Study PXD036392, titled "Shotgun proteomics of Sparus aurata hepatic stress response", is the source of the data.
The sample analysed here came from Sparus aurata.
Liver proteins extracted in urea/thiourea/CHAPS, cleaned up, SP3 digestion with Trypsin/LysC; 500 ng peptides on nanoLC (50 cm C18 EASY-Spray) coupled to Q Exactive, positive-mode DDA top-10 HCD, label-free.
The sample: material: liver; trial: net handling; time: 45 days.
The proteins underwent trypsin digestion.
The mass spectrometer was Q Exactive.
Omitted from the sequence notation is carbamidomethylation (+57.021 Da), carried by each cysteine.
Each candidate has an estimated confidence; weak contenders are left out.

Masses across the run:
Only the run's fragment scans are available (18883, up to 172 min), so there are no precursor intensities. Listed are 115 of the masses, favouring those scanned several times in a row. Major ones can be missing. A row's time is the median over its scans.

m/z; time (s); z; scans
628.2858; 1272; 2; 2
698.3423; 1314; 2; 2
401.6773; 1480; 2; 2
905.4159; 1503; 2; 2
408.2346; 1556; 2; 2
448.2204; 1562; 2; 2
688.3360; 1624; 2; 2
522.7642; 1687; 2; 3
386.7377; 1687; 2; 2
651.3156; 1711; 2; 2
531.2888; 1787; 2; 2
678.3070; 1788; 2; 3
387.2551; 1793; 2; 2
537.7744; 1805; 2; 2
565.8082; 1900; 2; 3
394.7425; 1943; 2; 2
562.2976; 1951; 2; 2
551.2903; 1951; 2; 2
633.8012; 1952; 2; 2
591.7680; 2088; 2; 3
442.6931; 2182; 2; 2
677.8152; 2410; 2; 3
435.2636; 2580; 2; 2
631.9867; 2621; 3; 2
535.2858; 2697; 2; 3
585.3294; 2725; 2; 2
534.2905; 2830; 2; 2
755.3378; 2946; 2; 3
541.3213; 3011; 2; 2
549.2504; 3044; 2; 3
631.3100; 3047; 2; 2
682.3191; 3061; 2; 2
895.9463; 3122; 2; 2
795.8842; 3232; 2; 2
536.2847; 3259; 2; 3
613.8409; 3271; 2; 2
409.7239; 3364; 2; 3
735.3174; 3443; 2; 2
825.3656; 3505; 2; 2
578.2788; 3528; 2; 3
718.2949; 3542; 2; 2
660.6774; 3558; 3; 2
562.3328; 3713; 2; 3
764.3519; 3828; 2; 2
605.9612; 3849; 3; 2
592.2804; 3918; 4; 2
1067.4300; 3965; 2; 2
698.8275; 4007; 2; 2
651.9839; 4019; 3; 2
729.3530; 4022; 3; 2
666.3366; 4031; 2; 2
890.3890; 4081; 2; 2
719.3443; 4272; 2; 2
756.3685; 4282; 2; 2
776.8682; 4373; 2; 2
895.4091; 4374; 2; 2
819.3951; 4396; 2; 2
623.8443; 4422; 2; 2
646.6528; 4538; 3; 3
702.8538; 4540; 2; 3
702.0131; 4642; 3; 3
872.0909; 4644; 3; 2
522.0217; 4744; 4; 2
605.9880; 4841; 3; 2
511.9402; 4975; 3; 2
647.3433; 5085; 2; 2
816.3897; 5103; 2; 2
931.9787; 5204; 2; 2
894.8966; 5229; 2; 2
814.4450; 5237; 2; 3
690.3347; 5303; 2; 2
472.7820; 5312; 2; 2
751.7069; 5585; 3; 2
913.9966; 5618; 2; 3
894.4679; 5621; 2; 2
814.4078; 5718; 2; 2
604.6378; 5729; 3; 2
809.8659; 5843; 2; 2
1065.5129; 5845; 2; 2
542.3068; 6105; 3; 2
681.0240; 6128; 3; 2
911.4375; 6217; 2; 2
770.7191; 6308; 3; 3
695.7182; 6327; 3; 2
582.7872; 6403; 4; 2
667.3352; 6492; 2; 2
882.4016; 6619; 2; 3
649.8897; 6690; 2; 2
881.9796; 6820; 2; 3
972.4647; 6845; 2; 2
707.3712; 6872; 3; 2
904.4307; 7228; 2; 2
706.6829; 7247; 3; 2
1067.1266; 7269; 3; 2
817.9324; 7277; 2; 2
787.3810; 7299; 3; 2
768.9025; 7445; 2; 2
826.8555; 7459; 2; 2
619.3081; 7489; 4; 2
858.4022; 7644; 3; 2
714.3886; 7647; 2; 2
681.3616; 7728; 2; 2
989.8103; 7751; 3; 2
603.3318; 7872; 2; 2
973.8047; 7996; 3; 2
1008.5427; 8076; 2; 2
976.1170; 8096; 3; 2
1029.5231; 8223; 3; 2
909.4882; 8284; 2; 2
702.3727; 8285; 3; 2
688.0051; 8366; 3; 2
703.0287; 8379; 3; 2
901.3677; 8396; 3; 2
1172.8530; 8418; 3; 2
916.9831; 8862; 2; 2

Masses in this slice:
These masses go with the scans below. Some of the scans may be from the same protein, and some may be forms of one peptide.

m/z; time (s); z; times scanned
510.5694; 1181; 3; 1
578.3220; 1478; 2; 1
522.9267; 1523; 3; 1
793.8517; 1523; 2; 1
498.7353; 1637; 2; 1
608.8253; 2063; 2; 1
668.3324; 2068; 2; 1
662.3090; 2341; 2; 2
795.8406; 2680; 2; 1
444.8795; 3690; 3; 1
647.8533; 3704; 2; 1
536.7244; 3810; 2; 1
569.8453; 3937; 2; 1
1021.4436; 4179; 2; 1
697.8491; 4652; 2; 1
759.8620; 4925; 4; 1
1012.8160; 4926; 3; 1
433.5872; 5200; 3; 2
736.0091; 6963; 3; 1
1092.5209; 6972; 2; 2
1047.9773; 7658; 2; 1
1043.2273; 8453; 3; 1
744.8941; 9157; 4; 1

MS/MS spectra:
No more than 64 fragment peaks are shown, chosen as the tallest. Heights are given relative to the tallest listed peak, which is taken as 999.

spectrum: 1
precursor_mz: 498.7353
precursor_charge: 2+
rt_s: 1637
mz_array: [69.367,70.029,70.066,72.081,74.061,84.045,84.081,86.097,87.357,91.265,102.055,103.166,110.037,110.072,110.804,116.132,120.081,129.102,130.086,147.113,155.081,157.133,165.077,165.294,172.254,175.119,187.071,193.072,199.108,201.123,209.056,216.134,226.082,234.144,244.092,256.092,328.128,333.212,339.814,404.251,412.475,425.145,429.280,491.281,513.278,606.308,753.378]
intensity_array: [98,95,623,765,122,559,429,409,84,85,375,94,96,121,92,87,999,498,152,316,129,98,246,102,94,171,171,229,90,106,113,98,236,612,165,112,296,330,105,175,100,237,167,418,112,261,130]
Candidate sequences:
1) ENFDSAVSK: confident
Fragment assignments: 147.113 -> y1, 234.144 -> y2, 333.212 -> y3, 404.251 -> y4, 491.281 -> y5, 606.308 -> y6, 753.378 -> y7, 244.092 -> b2, 129.102 -> y1-H2O, 130.086 -> y1-NH3, 216.134 -> y2-H2O, 226.082 -> b2-H2O, 102.055 -> a1, 72.081 -> immonium V, 84.045 -> immonium E-H2O, 84.081 -> immonium K-NH3, 120.081 -> immonium F

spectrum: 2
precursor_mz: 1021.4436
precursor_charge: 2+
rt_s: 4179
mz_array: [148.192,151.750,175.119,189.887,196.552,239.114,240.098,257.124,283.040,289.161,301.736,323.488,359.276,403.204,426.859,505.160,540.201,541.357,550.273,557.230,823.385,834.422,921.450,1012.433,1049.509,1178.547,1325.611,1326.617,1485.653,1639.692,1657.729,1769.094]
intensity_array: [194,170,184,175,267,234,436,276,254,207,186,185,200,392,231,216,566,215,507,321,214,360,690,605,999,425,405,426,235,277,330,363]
Candidate sequences:
1) QQENGCFEQSGNLFNNR: confident
Fragment assignments: 175.119 -> y1, 289.161 -> y2, 403.204 -> y3, 550.273 -> y4, 834.422 -> y7, 921.450 -> y8, 1049.509 -> y9, 1178.547 -> y10, 1325.611 -> y11, 1485.653 -> y12, 257.124 -> b2, 557.230 -> b5, 1639.692 -> b14, 239.114 -> b2-H2O, 240.098 -> b2-NH3, 540.201 -> b5-NH3, 1012.433 -> p-H2O 2+, 1326.617 -> y11 M+1

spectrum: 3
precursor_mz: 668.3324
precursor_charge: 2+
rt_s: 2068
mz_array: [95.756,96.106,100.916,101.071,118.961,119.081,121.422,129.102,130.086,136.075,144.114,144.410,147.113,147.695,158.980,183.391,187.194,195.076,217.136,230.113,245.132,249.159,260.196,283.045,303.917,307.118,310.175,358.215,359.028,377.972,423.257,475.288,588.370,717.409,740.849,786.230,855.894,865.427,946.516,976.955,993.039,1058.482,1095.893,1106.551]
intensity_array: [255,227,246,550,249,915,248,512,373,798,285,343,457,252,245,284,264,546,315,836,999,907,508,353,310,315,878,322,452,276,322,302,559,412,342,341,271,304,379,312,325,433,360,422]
Candidate sequences:
1) TQCTQEISQLK: confident
Fragment assignments: 147.113 -> y1, 260.196 -> y2, 475.288 -> y4, 588.370 -> y5, 717.409 -> y6, 946.516 -> y8, 1106.551 -> y9, 230.113 -> b2, 129.102 -> y1-H2O, 130.086 -> y1-NH3, 101.071 -> immonium Q

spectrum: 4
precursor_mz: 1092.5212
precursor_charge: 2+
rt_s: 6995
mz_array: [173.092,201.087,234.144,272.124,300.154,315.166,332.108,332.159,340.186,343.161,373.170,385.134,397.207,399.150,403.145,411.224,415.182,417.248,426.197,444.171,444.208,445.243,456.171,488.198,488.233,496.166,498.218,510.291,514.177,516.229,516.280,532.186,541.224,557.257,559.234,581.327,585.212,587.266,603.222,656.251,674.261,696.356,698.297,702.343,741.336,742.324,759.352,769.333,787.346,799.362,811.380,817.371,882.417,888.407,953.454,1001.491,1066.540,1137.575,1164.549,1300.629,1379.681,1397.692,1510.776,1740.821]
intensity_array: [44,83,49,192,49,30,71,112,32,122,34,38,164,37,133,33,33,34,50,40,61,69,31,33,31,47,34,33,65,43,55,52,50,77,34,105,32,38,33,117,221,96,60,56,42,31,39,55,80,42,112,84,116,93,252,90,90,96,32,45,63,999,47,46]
Candidate sequences:
1) AAEATDDIPYAIAADDAIYSK: confident
Fragment assignments: 234.144 -> y2, 397.207 -> y3, 510.291 -> y4, 581.327 -> y5, 696.356 -> y6, 811.380 -> y7, 882.417 -> y8, 953.454 -> y9, 1066.540 -> y10, 1137.575 -> y11, 1300.629 -> y12, 1397.692 -> y13, 1510.776 -> y14, 1740.821 -> y16, 272.124 -> b3, 343.161 -> b4, 444.208 -> b5, 559.234 -> b6, 674.261 -> b7, 787.346 -> b8, 1379.681 -> y13-H2O, 426.197 -> b5-H2O, 541.224 -> b6-H2O, 656.251 -> b7-H2O, 769.333 -> b8-H2O, 315.166 -> a4, 759.352 -> a8, 173.092 -> AT internal, 201.087 -> AE internal, 300.154 -> DAI internal, 332.108 -> TDD internal, 332.159 -> PYA internal, 373.170 -> AEAT internal, 403.145 -> ATDD internal, 415.182 -> DDAI internal, 445.243 -> IPYA internal, 516.280 -> PYAIA internal

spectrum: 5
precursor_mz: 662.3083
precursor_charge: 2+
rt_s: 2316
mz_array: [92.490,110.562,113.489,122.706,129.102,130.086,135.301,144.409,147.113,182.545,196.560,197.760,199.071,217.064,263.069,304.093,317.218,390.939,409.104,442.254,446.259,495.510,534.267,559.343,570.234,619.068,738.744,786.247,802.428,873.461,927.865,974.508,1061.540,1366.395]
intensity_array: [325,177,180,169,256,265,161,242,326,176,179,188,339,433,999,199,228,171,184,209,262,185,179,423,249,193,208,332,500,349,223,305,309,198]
Candidate sequences:
1) M(ox)DSTANEIEAVK: confident
Fragment assignments: 147.113 -> y1, 317.218 -> y3, 446.259 -> y4, 559.343 -> y5, 802.428 -> y7, 873.461 -> y8, 974.508 -> y9, 1061.540 -> y10, 263.069 -> b2, 129.102 -> y1-H2O, 130.086 -> y1-NH3, 199.071 -> b2-CH4SO

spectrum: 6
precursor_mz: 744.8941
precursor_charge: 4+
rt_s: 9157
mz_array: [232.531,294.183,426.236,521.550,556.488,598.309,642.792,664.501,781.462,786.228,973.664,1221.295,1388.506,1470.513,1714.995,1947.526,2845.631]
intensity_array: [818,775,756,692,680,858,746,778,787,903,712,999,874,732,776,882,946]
Candidate sequences:
1) TGPAVATLAGVSEAESLIADNEVAVIGFFK: possible
Fragment assignments: 294.183 -> y2, 781.462 -> y7, 426.236 -> b5, 598.309 -> b7

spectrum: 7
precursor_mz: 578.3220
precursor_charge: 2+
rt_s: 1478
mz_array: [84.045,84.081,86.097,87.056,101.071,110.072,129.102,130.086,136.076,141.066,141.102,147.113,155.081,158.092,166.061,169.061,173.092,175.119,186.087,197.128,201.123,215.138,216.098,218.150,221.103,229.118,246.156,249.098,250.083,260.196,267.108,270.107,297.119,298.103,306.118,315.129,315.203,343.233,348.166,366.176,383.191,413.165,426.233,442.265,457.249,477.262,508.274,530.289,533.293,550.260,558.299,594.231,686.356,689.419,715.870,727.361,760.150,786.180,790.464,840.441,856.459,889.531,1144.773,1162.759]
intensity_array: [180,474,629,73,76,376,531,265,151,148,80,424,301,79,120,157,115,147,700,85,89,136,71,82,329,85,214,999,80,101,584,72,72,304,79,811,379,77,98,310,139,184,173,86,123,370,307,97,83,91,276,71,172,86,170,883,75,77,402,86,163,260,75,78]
Candidate sequences:
1) EHVTTINTLK: confident
Fragment assignments: 147.113 -> y1, 260.196 -> y2, 689.419 -> y6, 790.464 -> y7, 889.531 -> y8, 267.108 -> b2, 366.176 -> b3, 129.102 -> y1-H2O, 130.086 -> y1-NH3, 343.233 -> y3-H2O, 249.098 -> b2-H2O, 348.166 -> b3-H2O, 550.260 -> b5-H2O, 442.265 -> INTL internal, 84.045 -> immonium E-H2O, 84.081 -> immonium K-NH3, 86.097 -> immonium L/I, 87.056 -> immonium N, 110.072 -> immonium H

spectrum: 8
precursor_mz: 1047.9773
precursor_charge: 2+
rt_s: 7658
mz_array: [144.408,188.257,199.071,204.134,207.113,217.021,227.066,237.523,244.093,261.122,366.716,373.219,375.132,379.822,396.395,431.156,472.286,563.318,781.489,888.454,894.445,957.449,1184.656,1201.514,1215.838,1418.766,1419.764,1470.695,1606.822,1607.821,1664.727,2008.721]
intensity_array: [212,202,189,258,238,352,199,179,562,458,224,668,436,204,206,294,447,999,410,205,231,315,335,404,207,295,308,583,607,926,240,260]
Candidate sequences:
1) YAQDFGLVDESCFPYVGK: probable
Fragment assignments: 204.134 -> y2, 563.318 -> y5, 957.449 -> y8, 1201.514 -> y10, 1470.695 -> y13, 207.113 -> a2
Looks chimeric with: ENMIGMSFTNTSPLVVPTR [z=2] - 244.093 -> b2, 373.219 -> y3, 375.132 -> b3, 472.286 -> y4, 781.489 -> y7, 1184.656 -> y11, 1418.766 -> y13, 1606.822 -> y15

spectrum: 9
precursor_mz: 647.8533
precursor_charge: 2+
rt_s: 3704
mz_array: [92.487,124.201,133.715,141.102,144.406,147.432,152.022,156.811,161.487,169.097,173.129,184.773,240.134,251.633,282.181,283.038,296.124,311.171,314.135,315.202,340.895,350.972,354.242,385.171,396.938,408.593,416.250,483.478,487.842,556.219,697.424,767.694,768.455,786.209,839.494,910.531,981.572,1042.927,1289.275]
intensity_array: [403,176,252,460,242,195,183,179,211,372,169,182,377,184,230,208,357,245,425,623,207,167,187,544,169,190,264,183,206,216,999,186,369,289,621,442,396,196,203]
Candidate sequences:
1) (ac)-SSPAAAAPLATPAK: confident
Fragment assignments: 315.202 -> y3, 416.250 -> y4, 697.424 -> y7, 768.455 -> y8, 839.494 -> y9, 910.531 -> y10, 981.572 -> y11, 314.135 -> b3, 385.171 -> b4, 296.124 -> b3-H2O, 141.102 -> PA-CO internal, 169.097 -> PA internal, 240.134 -> PAA internal, 282.181 -> APL internal, 311.171 -> PAAA internal

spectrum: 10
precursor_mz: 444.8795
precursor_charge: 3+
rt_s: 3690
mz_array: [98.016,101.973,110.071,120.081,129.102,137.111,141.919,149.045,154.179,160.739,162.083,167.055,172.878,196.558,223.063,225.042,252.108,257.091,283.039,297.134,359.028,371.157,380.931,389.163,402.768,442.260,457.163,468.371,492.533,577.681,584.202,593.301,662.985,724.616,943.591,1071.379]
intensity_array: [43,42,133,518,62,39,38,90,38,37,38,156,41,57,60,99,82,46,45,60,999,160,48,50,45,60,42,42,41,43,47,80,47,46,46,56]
Candidate sequences:
1) HNHFGFGAGNFK: probable
Fragment assignments: 593.301 -> y6, 252.108 -> b2, 389.163 -> b3, 297.134 -> b5 2+, 129.102 -> y1-H2O, 371.157 -> b3-H2O, 110.071 -> immonium H, 120.081 -> immonium F

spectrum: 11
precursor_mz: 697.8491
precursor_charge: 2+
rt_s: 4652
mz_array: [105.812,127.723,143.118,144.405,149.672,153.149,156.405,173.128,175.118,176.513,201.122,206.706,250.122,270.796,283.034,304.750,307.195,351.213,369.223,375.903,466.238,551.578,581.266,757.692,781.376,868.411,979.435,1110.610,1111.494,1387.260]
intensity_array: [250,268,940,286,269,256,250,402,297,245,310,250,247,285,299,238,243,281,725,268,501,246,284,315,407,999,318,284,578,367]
Candidate sequences:
1) GIIDQSSLDQYR: confident
Fragment assignments: 175.118 -> y1, 466.238 -> y3, 581.266 -> y4, 781.376 -> y6, 868.411 -> y7, 1111.494 -> y9, 979.435 -> y8-NH3, 143.118 -> a2

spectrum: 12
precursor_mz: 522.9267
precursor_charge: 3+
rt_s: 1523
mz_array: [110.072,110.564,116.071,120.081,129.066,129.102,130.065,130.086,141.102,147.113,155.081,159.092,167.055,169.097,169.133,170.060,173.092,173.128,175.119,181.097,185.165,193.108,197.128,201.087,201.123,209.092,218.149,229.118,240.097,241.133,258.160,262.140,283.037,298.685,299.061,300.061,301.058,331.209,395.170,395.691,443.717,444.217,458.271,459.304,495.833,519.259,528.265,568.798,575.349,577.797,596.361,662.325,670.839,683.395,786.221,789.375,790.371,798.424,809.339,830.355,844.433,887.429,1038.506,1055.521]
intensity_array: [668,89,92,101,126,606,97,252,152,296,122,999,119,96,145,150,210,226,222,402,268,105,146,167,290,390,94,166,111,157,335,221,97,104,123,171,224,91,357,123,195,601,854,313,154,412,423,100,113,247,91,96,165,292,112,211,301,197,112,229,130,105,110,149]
Candidate sequences:
1) EPWVEQDSHGRVK: confident
Fragment assignments: 147.113 -> y1, 459.304 -> y4, 596.361 -> y5, 298.685 -> y5 2+, 683.395 -> y6, 798.424 -> y7, 1055.521 -> y9, 528.265 -> y9 2+, 577.797 -> y10 2+, 670.839 -> y11 2+, 129.102 -> y1-H2O, 130.086 -> y1-NH3, 1038.506 -> y9-NH3, 519.259 -> y9-H2O 2+, 568.798 -> y10-H2O 2+, 662.325 -> y11-NH3 2+, 209.092 -> b2-H2O, 395.170 -> b3-H2O, 110.072 -> immonium H, 159.092 -> immonium W

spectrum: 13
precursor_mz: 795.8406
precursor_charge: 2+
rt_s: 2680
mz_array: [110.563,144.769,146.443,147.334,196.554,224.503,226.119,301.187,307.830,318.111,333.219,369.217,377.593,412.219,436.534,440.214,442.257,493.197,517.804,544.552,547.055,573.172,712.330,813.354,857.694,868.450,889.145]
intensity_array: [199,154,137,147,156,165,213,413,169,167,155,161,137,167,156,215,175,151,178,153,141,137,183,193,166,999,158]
Candidate sequences:
1) MADCGGMPQVDQPGK: possible
Fragment assignments: 301.187 -> y3, 868.450 -> y8, 318.111 -> b3, 412.219 -> y4-NH3, 440.214 -> PQVD internal

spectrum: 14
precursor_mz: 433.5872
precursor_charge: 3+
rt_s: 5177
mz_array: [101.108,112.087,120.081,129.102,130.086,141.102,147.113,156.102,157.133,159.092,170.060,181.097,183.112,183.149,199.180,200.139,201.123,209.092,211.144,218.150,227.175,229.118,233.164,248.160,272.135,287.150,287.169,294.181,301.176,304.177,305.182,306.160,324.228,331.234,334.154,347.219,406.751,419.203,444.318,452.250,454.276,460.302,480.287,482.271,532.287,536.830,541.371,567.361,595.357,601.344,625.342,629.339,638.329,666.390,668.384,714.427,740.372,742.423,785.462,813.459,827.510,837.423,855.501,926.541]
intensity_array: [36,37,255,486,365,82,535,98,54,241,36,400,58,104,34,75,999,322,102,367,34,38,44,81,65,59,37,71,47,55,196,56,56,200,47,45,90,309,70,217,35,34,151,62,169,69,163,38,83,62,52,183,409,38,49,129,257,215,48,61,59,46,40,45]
Candidate sequences:
1) EPLFRDPLLAK: confident
Fragment assignments: 147.113 -> y1, 218.150 -> y2, 331.234 -> y3, 444.318 -> y4, 541.371 -> y5, 406.751 -> y7 2+, 480.287 -> y8 2+, 536.830 -> y9 2+, 129.102 -> y1-H2O, 130.086 -> y1-NH3, 200.139 -> y2-H2O, 201.123 -> y2-NH3, 209.092 -> b2-H2O, 625.342 -> b5-H2O, 740.372 -> b6-H2O, 837.423 -> b7-H2O, 183.149 -> PL-CO internal, 199.180 -> LL-CO internal, 211.144 -> PL internal, 227.175 -> LL internal, 272.135 -> RD internal, 304.177 -> FR internal, 324.228 -> PLL internal, 419.203 -> FRD internal, 482.271 -> RDPL internal, 532.287 -> LFRD internal, 629.339 -> PLFRD internal, 101.108 -> immonium K, 112.087 -> immonium R-NH3, 120.081 -> immonium F

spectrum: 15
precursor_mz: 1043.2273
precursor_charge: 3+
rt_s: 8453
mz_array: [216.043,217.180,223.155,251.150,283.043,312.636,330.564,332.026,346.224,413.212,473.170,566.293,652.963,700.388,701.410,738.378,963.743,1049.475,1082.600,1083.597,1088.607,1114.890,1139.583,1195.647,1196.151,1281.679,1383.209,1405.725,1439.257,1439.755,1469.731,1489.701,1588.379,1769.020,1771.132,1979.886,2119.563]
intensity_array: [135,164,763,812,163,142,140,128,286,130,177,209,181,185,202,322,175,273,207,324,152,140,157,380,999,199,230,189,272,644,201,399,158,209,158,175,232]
Candidate sequences:
1) HILSDATPEPALPLGVLTSENRDVWAGLR: possible
Fragment assignments: 701.410 -> y6, 1082.600 -> y20 2+, 1195.647 -> y22 2+, 1281.679 -> y24 2+, 1439.257 -> y27 2+, 251.150 -> b2, 566.293 -> b5, 738.378 -> b7, 346.224 -> b3-H2O, 1383.209 -> b26-H2O 2+, 223.155 -> a2, 1196.151 -> y22 2+ M+1, 1439.755 -> y27 2+ M+1

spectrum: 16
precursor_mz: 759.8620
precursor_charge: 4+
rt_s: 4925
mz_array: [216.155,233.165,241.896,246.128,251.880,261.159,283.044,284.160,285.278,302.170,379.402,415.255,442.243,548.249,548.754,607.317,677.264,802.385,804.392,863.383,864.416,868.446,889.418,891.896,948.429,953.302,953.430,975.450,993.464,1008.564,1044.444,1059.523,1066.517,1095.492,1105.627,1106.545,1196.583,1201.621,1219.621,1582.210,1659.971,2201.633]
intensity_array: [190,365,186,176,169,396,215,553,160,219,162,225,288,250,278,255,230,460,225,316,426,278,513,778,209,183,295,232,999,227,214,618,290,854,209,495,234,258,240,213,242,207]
Candidate sequences:
1) ETGKPVAANLCIGPEGDMHGISPAECAVR: probable
Fragment assignments: 802.385 -> y7, 889.418 -> y8, 1059.523 -> y10, 1196.583 -> y11, 863.383 -> y16 2+, 891.896 -> y17 2+, 948.429 -> y18 2+, 868.446 -> b9

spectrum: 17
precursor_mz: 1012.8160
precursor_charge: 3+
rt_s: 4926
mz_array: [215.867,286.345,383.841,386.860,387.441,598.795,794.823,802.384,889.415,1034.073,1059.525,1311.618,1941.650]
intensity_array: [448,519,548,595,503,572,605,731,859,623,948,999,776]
The same neutral mass as scan 16, in a different charge state and at about the same time. Recurring here: that scan's y7, y8 and y10.
Candidate sequences:
1) ETGKPVAANLCIGPEGDMHGISPAECAVR: possible
Fragment assignments: 802.384 -> y7, 889.415 -> y8, 1059.525 -> y10, 598.795 -> y11 2+

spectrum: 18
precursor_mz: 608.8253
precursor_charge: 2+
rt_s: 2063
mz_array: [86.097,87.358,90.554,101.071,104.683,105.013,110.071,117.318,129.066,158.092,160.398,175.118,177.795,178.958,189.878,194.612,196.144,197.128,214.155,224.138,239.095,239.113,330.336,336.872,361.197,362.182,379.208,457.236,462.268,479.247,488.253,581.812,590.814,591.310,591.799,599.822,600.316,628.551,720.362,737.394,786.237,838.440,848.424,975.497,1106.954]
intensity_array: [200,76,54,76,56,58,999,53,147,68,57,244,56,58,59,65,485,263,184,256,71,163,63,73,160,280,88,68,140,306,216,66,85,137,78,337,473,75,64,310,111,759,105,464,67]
Candidate sequences:
1) QIHTQFSSLR: confident
Fragment assignments: 175.118 -> y1, 462.268 -> y4, 737.394 -> y6, 838.440 -> y7, 975.497 -> y8, 488.253 -> y8 2+, 379.208 -> b3, 158.092 -> y1-NH3, 720.362 -> y6-NH3, 479.247 -> y8-H2O 2+, 224.138 -> b2-H2O, 361.197 -> b3-H2O, 362.182 -> b3-NH3, 101.071 -> a1, 214.155 -> a2, 599.822 -> p-H2O 2+, 600.316 -> p-NH3 2+, 239.113 -> HT internal, 86.097 -> immonium L/I, 110.071 -> immonium H

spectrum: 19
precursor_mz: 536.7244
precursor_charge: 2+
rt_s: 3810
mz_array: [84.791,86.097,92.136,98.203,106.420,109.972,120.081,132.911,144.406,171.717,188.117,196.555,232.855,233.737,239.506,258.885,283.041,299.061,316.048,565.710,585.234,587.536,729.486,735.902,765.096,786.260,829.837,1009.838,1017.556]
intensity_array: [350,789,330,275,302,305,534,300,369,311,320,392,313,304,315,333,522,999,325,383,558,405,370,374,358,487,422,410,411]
Candidate sequences:
1) (pyro)-QAASFYCDK: possible
Fragment assignments: 585.234 -> y4, 120.081 -> immonium F

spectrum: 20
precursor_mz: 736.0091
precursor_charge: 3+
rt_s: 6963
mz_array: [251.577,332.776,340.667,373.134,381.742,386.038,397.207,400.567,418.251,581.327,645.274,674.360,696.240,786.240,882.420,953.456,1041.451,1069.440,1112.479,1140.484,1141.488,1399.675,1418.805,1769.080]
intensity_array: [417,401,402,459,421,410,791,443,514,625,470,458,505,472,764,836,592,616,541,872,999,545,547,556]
Candidate sequences:
1) AAEATDDIPYAIAADDAIYSK, carrying a sodium ion in place of a proton (+21.982 Da) at an undetermined site: possible
Fragment assignments: 397.207 -> y3, 581.327 -> y5, 882.420 -> y8, 953.456 -> y9, 696.240 -> b7, 1069.440 -> b10, 1140.484 -> b11, 1041.451 -> a10, 1112.479 -> a11, 373.134 -> AADD internal, 1141.488 -> b11 M+1

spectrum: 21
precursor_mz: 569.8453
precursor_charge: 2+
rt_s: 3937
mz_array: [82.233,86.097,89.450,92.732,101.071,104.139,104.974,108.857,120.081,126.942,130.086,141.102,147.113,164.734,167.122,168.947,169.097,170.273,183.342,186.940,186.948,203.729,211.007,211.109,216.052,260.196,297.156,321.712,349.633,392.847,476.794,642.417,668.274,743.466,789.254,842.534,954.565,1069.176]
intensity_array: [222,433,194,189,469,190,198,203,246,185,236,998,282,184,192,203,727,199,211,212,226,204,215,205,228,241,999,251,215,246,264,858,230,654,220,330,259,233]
Candidate sequences:
1) PAQVTPLTALK: probable
Fragment assignments: 147.113 -> y1, 260.196 -> y2, 642.417 -> y6, 321.712 -> y6 2+, 743.466 -> y7, 842.534 -> y8, 169.097 -> b2, 297.156 -> b3, 130.086 -> y1-NH3, 476.794 -> y9-H2O 2+, 141.102 -> a2, 86.097 -> immonium L/I, 101.071 -> immonium Q

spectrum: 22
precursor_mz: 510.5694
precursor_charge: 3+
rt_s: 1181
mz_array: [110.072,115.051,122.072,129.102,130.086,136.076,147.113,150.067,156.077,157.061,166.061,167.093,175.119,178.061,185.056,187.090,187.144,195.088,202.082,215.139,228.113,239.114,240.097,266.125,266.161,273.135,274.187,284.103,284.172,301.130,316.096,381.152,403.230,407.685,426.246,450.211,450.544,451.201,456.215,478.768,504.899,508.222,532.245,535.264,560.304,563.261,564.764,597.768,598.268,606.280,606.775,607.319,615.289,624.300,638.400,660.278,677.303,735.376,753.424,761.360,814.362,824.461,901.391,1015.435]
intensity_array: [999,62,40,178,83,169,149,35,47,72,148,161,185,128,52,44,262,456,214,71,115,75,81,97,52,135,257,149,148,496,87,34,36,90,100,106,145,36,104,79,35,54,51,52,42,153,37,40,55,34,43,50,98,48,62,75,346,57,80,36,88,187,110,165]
Candidate sequences:
1) YHTINSHNCEVR: confident
Fragment assignments: 175.119 -> y1, 274.187 -> y2, 403.230 -> y3, 563.261 -> y4, 677.303 -> y5, 814.362 -> y6, 407.685 -> y6 2+, 901.391 -> y7, 451.201 -> y7 2+, 1015.435 -> y8, 508.222 -> y8 2+, 564.764 -> y9 2+, 615.289 -> y10 2+, 456.215 -> y11 3+, 301.130 -> b2, 660.278 -> y5-NH3, 606.280 -> y10-H2O 2+, 606.775 -> y10-NH3 2+, 273.135 -> a2, 187.144 -> TI-CO internal, 202.082 -> NS internal, 215.139 -> TI internal, 239.114 -> HT internal, 110.072 -> immonium H, 136.076 -> immonium Y
Looks chimeric with: GHADLLQHK [z=2] - 147.113 -> y1, 195.088 -> b2, 266.125 -> b3, 284.172 -> y2, 381.152 -> b4, 607.319 -> b6, 638.400 -> y5, 735.376 -> b7, 753.424 -> y6, 824.461 -> y7

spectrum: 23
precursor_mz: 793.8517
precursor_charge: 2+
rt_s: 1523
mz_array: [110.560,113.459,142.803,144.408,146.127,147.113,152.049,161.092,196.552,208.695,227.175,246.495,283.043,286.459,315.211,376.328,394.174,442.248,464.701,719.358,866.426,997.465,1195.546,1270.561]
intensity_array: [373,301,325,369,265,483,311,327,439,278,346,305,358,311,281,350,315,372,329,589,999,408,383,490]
Candidate sequences:
1) TSQGSEMFGEEEKK: probable
Fragment assignments: 147.113 -> y1, 719.358 -> y6, 866.426 -> y7, 997.465 -> y8, 1270.561 -> y11, 161.092 -> a2

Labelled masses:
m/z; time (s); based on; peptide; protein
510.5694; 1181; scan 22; YHTINSHNCEVR; HNRNPA1L2
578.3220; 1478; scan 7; EHVTTINTLK; DSP
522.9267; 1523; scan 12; EPWVEQDSHGRVK; hpda
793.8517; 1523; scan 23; TSQGSEMFGEEEKK; DSP
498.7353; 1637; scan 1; ENFDSAVSK; CPT2
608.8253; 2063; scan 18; QIHTQFSSLR; hpda
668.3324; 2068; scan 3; TQCTQEISQLK; DSP
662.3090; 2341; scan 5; M(ox)DSTANEIEAVK; P4HB
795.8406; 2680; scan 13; MADCGGMPQVDQPGK (uncertain); NDRG1, if the peptide is right
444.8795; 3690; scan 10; HNHFGFGAGNFK; hpda
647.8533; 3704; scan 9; (ac)-SSPAAAAPLATPAK; Si:ch211-103n10.5 (A0A671UFC2)
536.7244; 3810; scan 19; (pyro)-QAASFYCDK (uncertain); hpda, if the peptide is right
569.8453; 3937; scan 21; PAQVTPLTALK; ALDH1L1
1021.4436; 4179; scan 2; QQENGCFEQSGNLFNNR; Alpha-2-macroglobulin domain-containing protein (A0A671V1M2)
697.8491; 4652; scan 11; GIIDQSSLDQYR; DSP
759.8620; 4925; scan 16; ETGKPVAANLCIGPEGDMHGISPAECAVR; BHMT6
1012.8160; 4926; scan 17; ETGKPVAANLCIGPEGDMHGISPAECAVR (uncertain); BHMT6, if the peptide is right
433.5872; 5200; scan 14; EPLFRDPLLAK; hpda
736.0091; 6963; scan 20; AAEATDDIPYAIAADDAIYSK plus a sodium ion in place of a proton (+21.982 Da), site not determined (only a guess); P4HB, if the peptide is right
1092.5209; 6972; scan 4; AAEATDDIPYAIAADDAIYSK; P4HB
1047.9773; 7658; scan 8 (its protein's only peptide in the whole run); YAQDFGLVDESCFPYVGK; CTSC (rests on one peptide)
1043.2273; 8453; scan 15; HILSDATPEPALPLGVLTSENRDVWAGLR (uncertain); CPT2, if the peptide is right
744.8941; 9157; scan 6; TGPAVATLAGVSEAESLIADNEVAVIGFFK (uncertain); P4HB, if the peptide is right

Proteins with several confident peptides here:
- Scans 3, 7, 11 and 23: 4 peptides of Desmoplakin (DSP, A0A671Y523). These scans cover residues 594-607, 1202-1212, 1452-1461 and 2384-2395 of its 2715 residues.
- Scans 4 and 5: 2 peptides of Protein disulfide-isomerase (P4HB, A0A671TLY7). These scans cover residues 173-193 and 423-434 of its 513 residues. Scans 6 and 20 may belong here too.
- Scans 10, 12, 14 and 18: 4 peptides of 4-hydroxyphenylpyruvate dioxygenase (hpda, A0A671TRB6). These scans cover residues 120-132, 163-173, 217-226 and 355-366 of its 395 residues. Scan 19 may belong here too.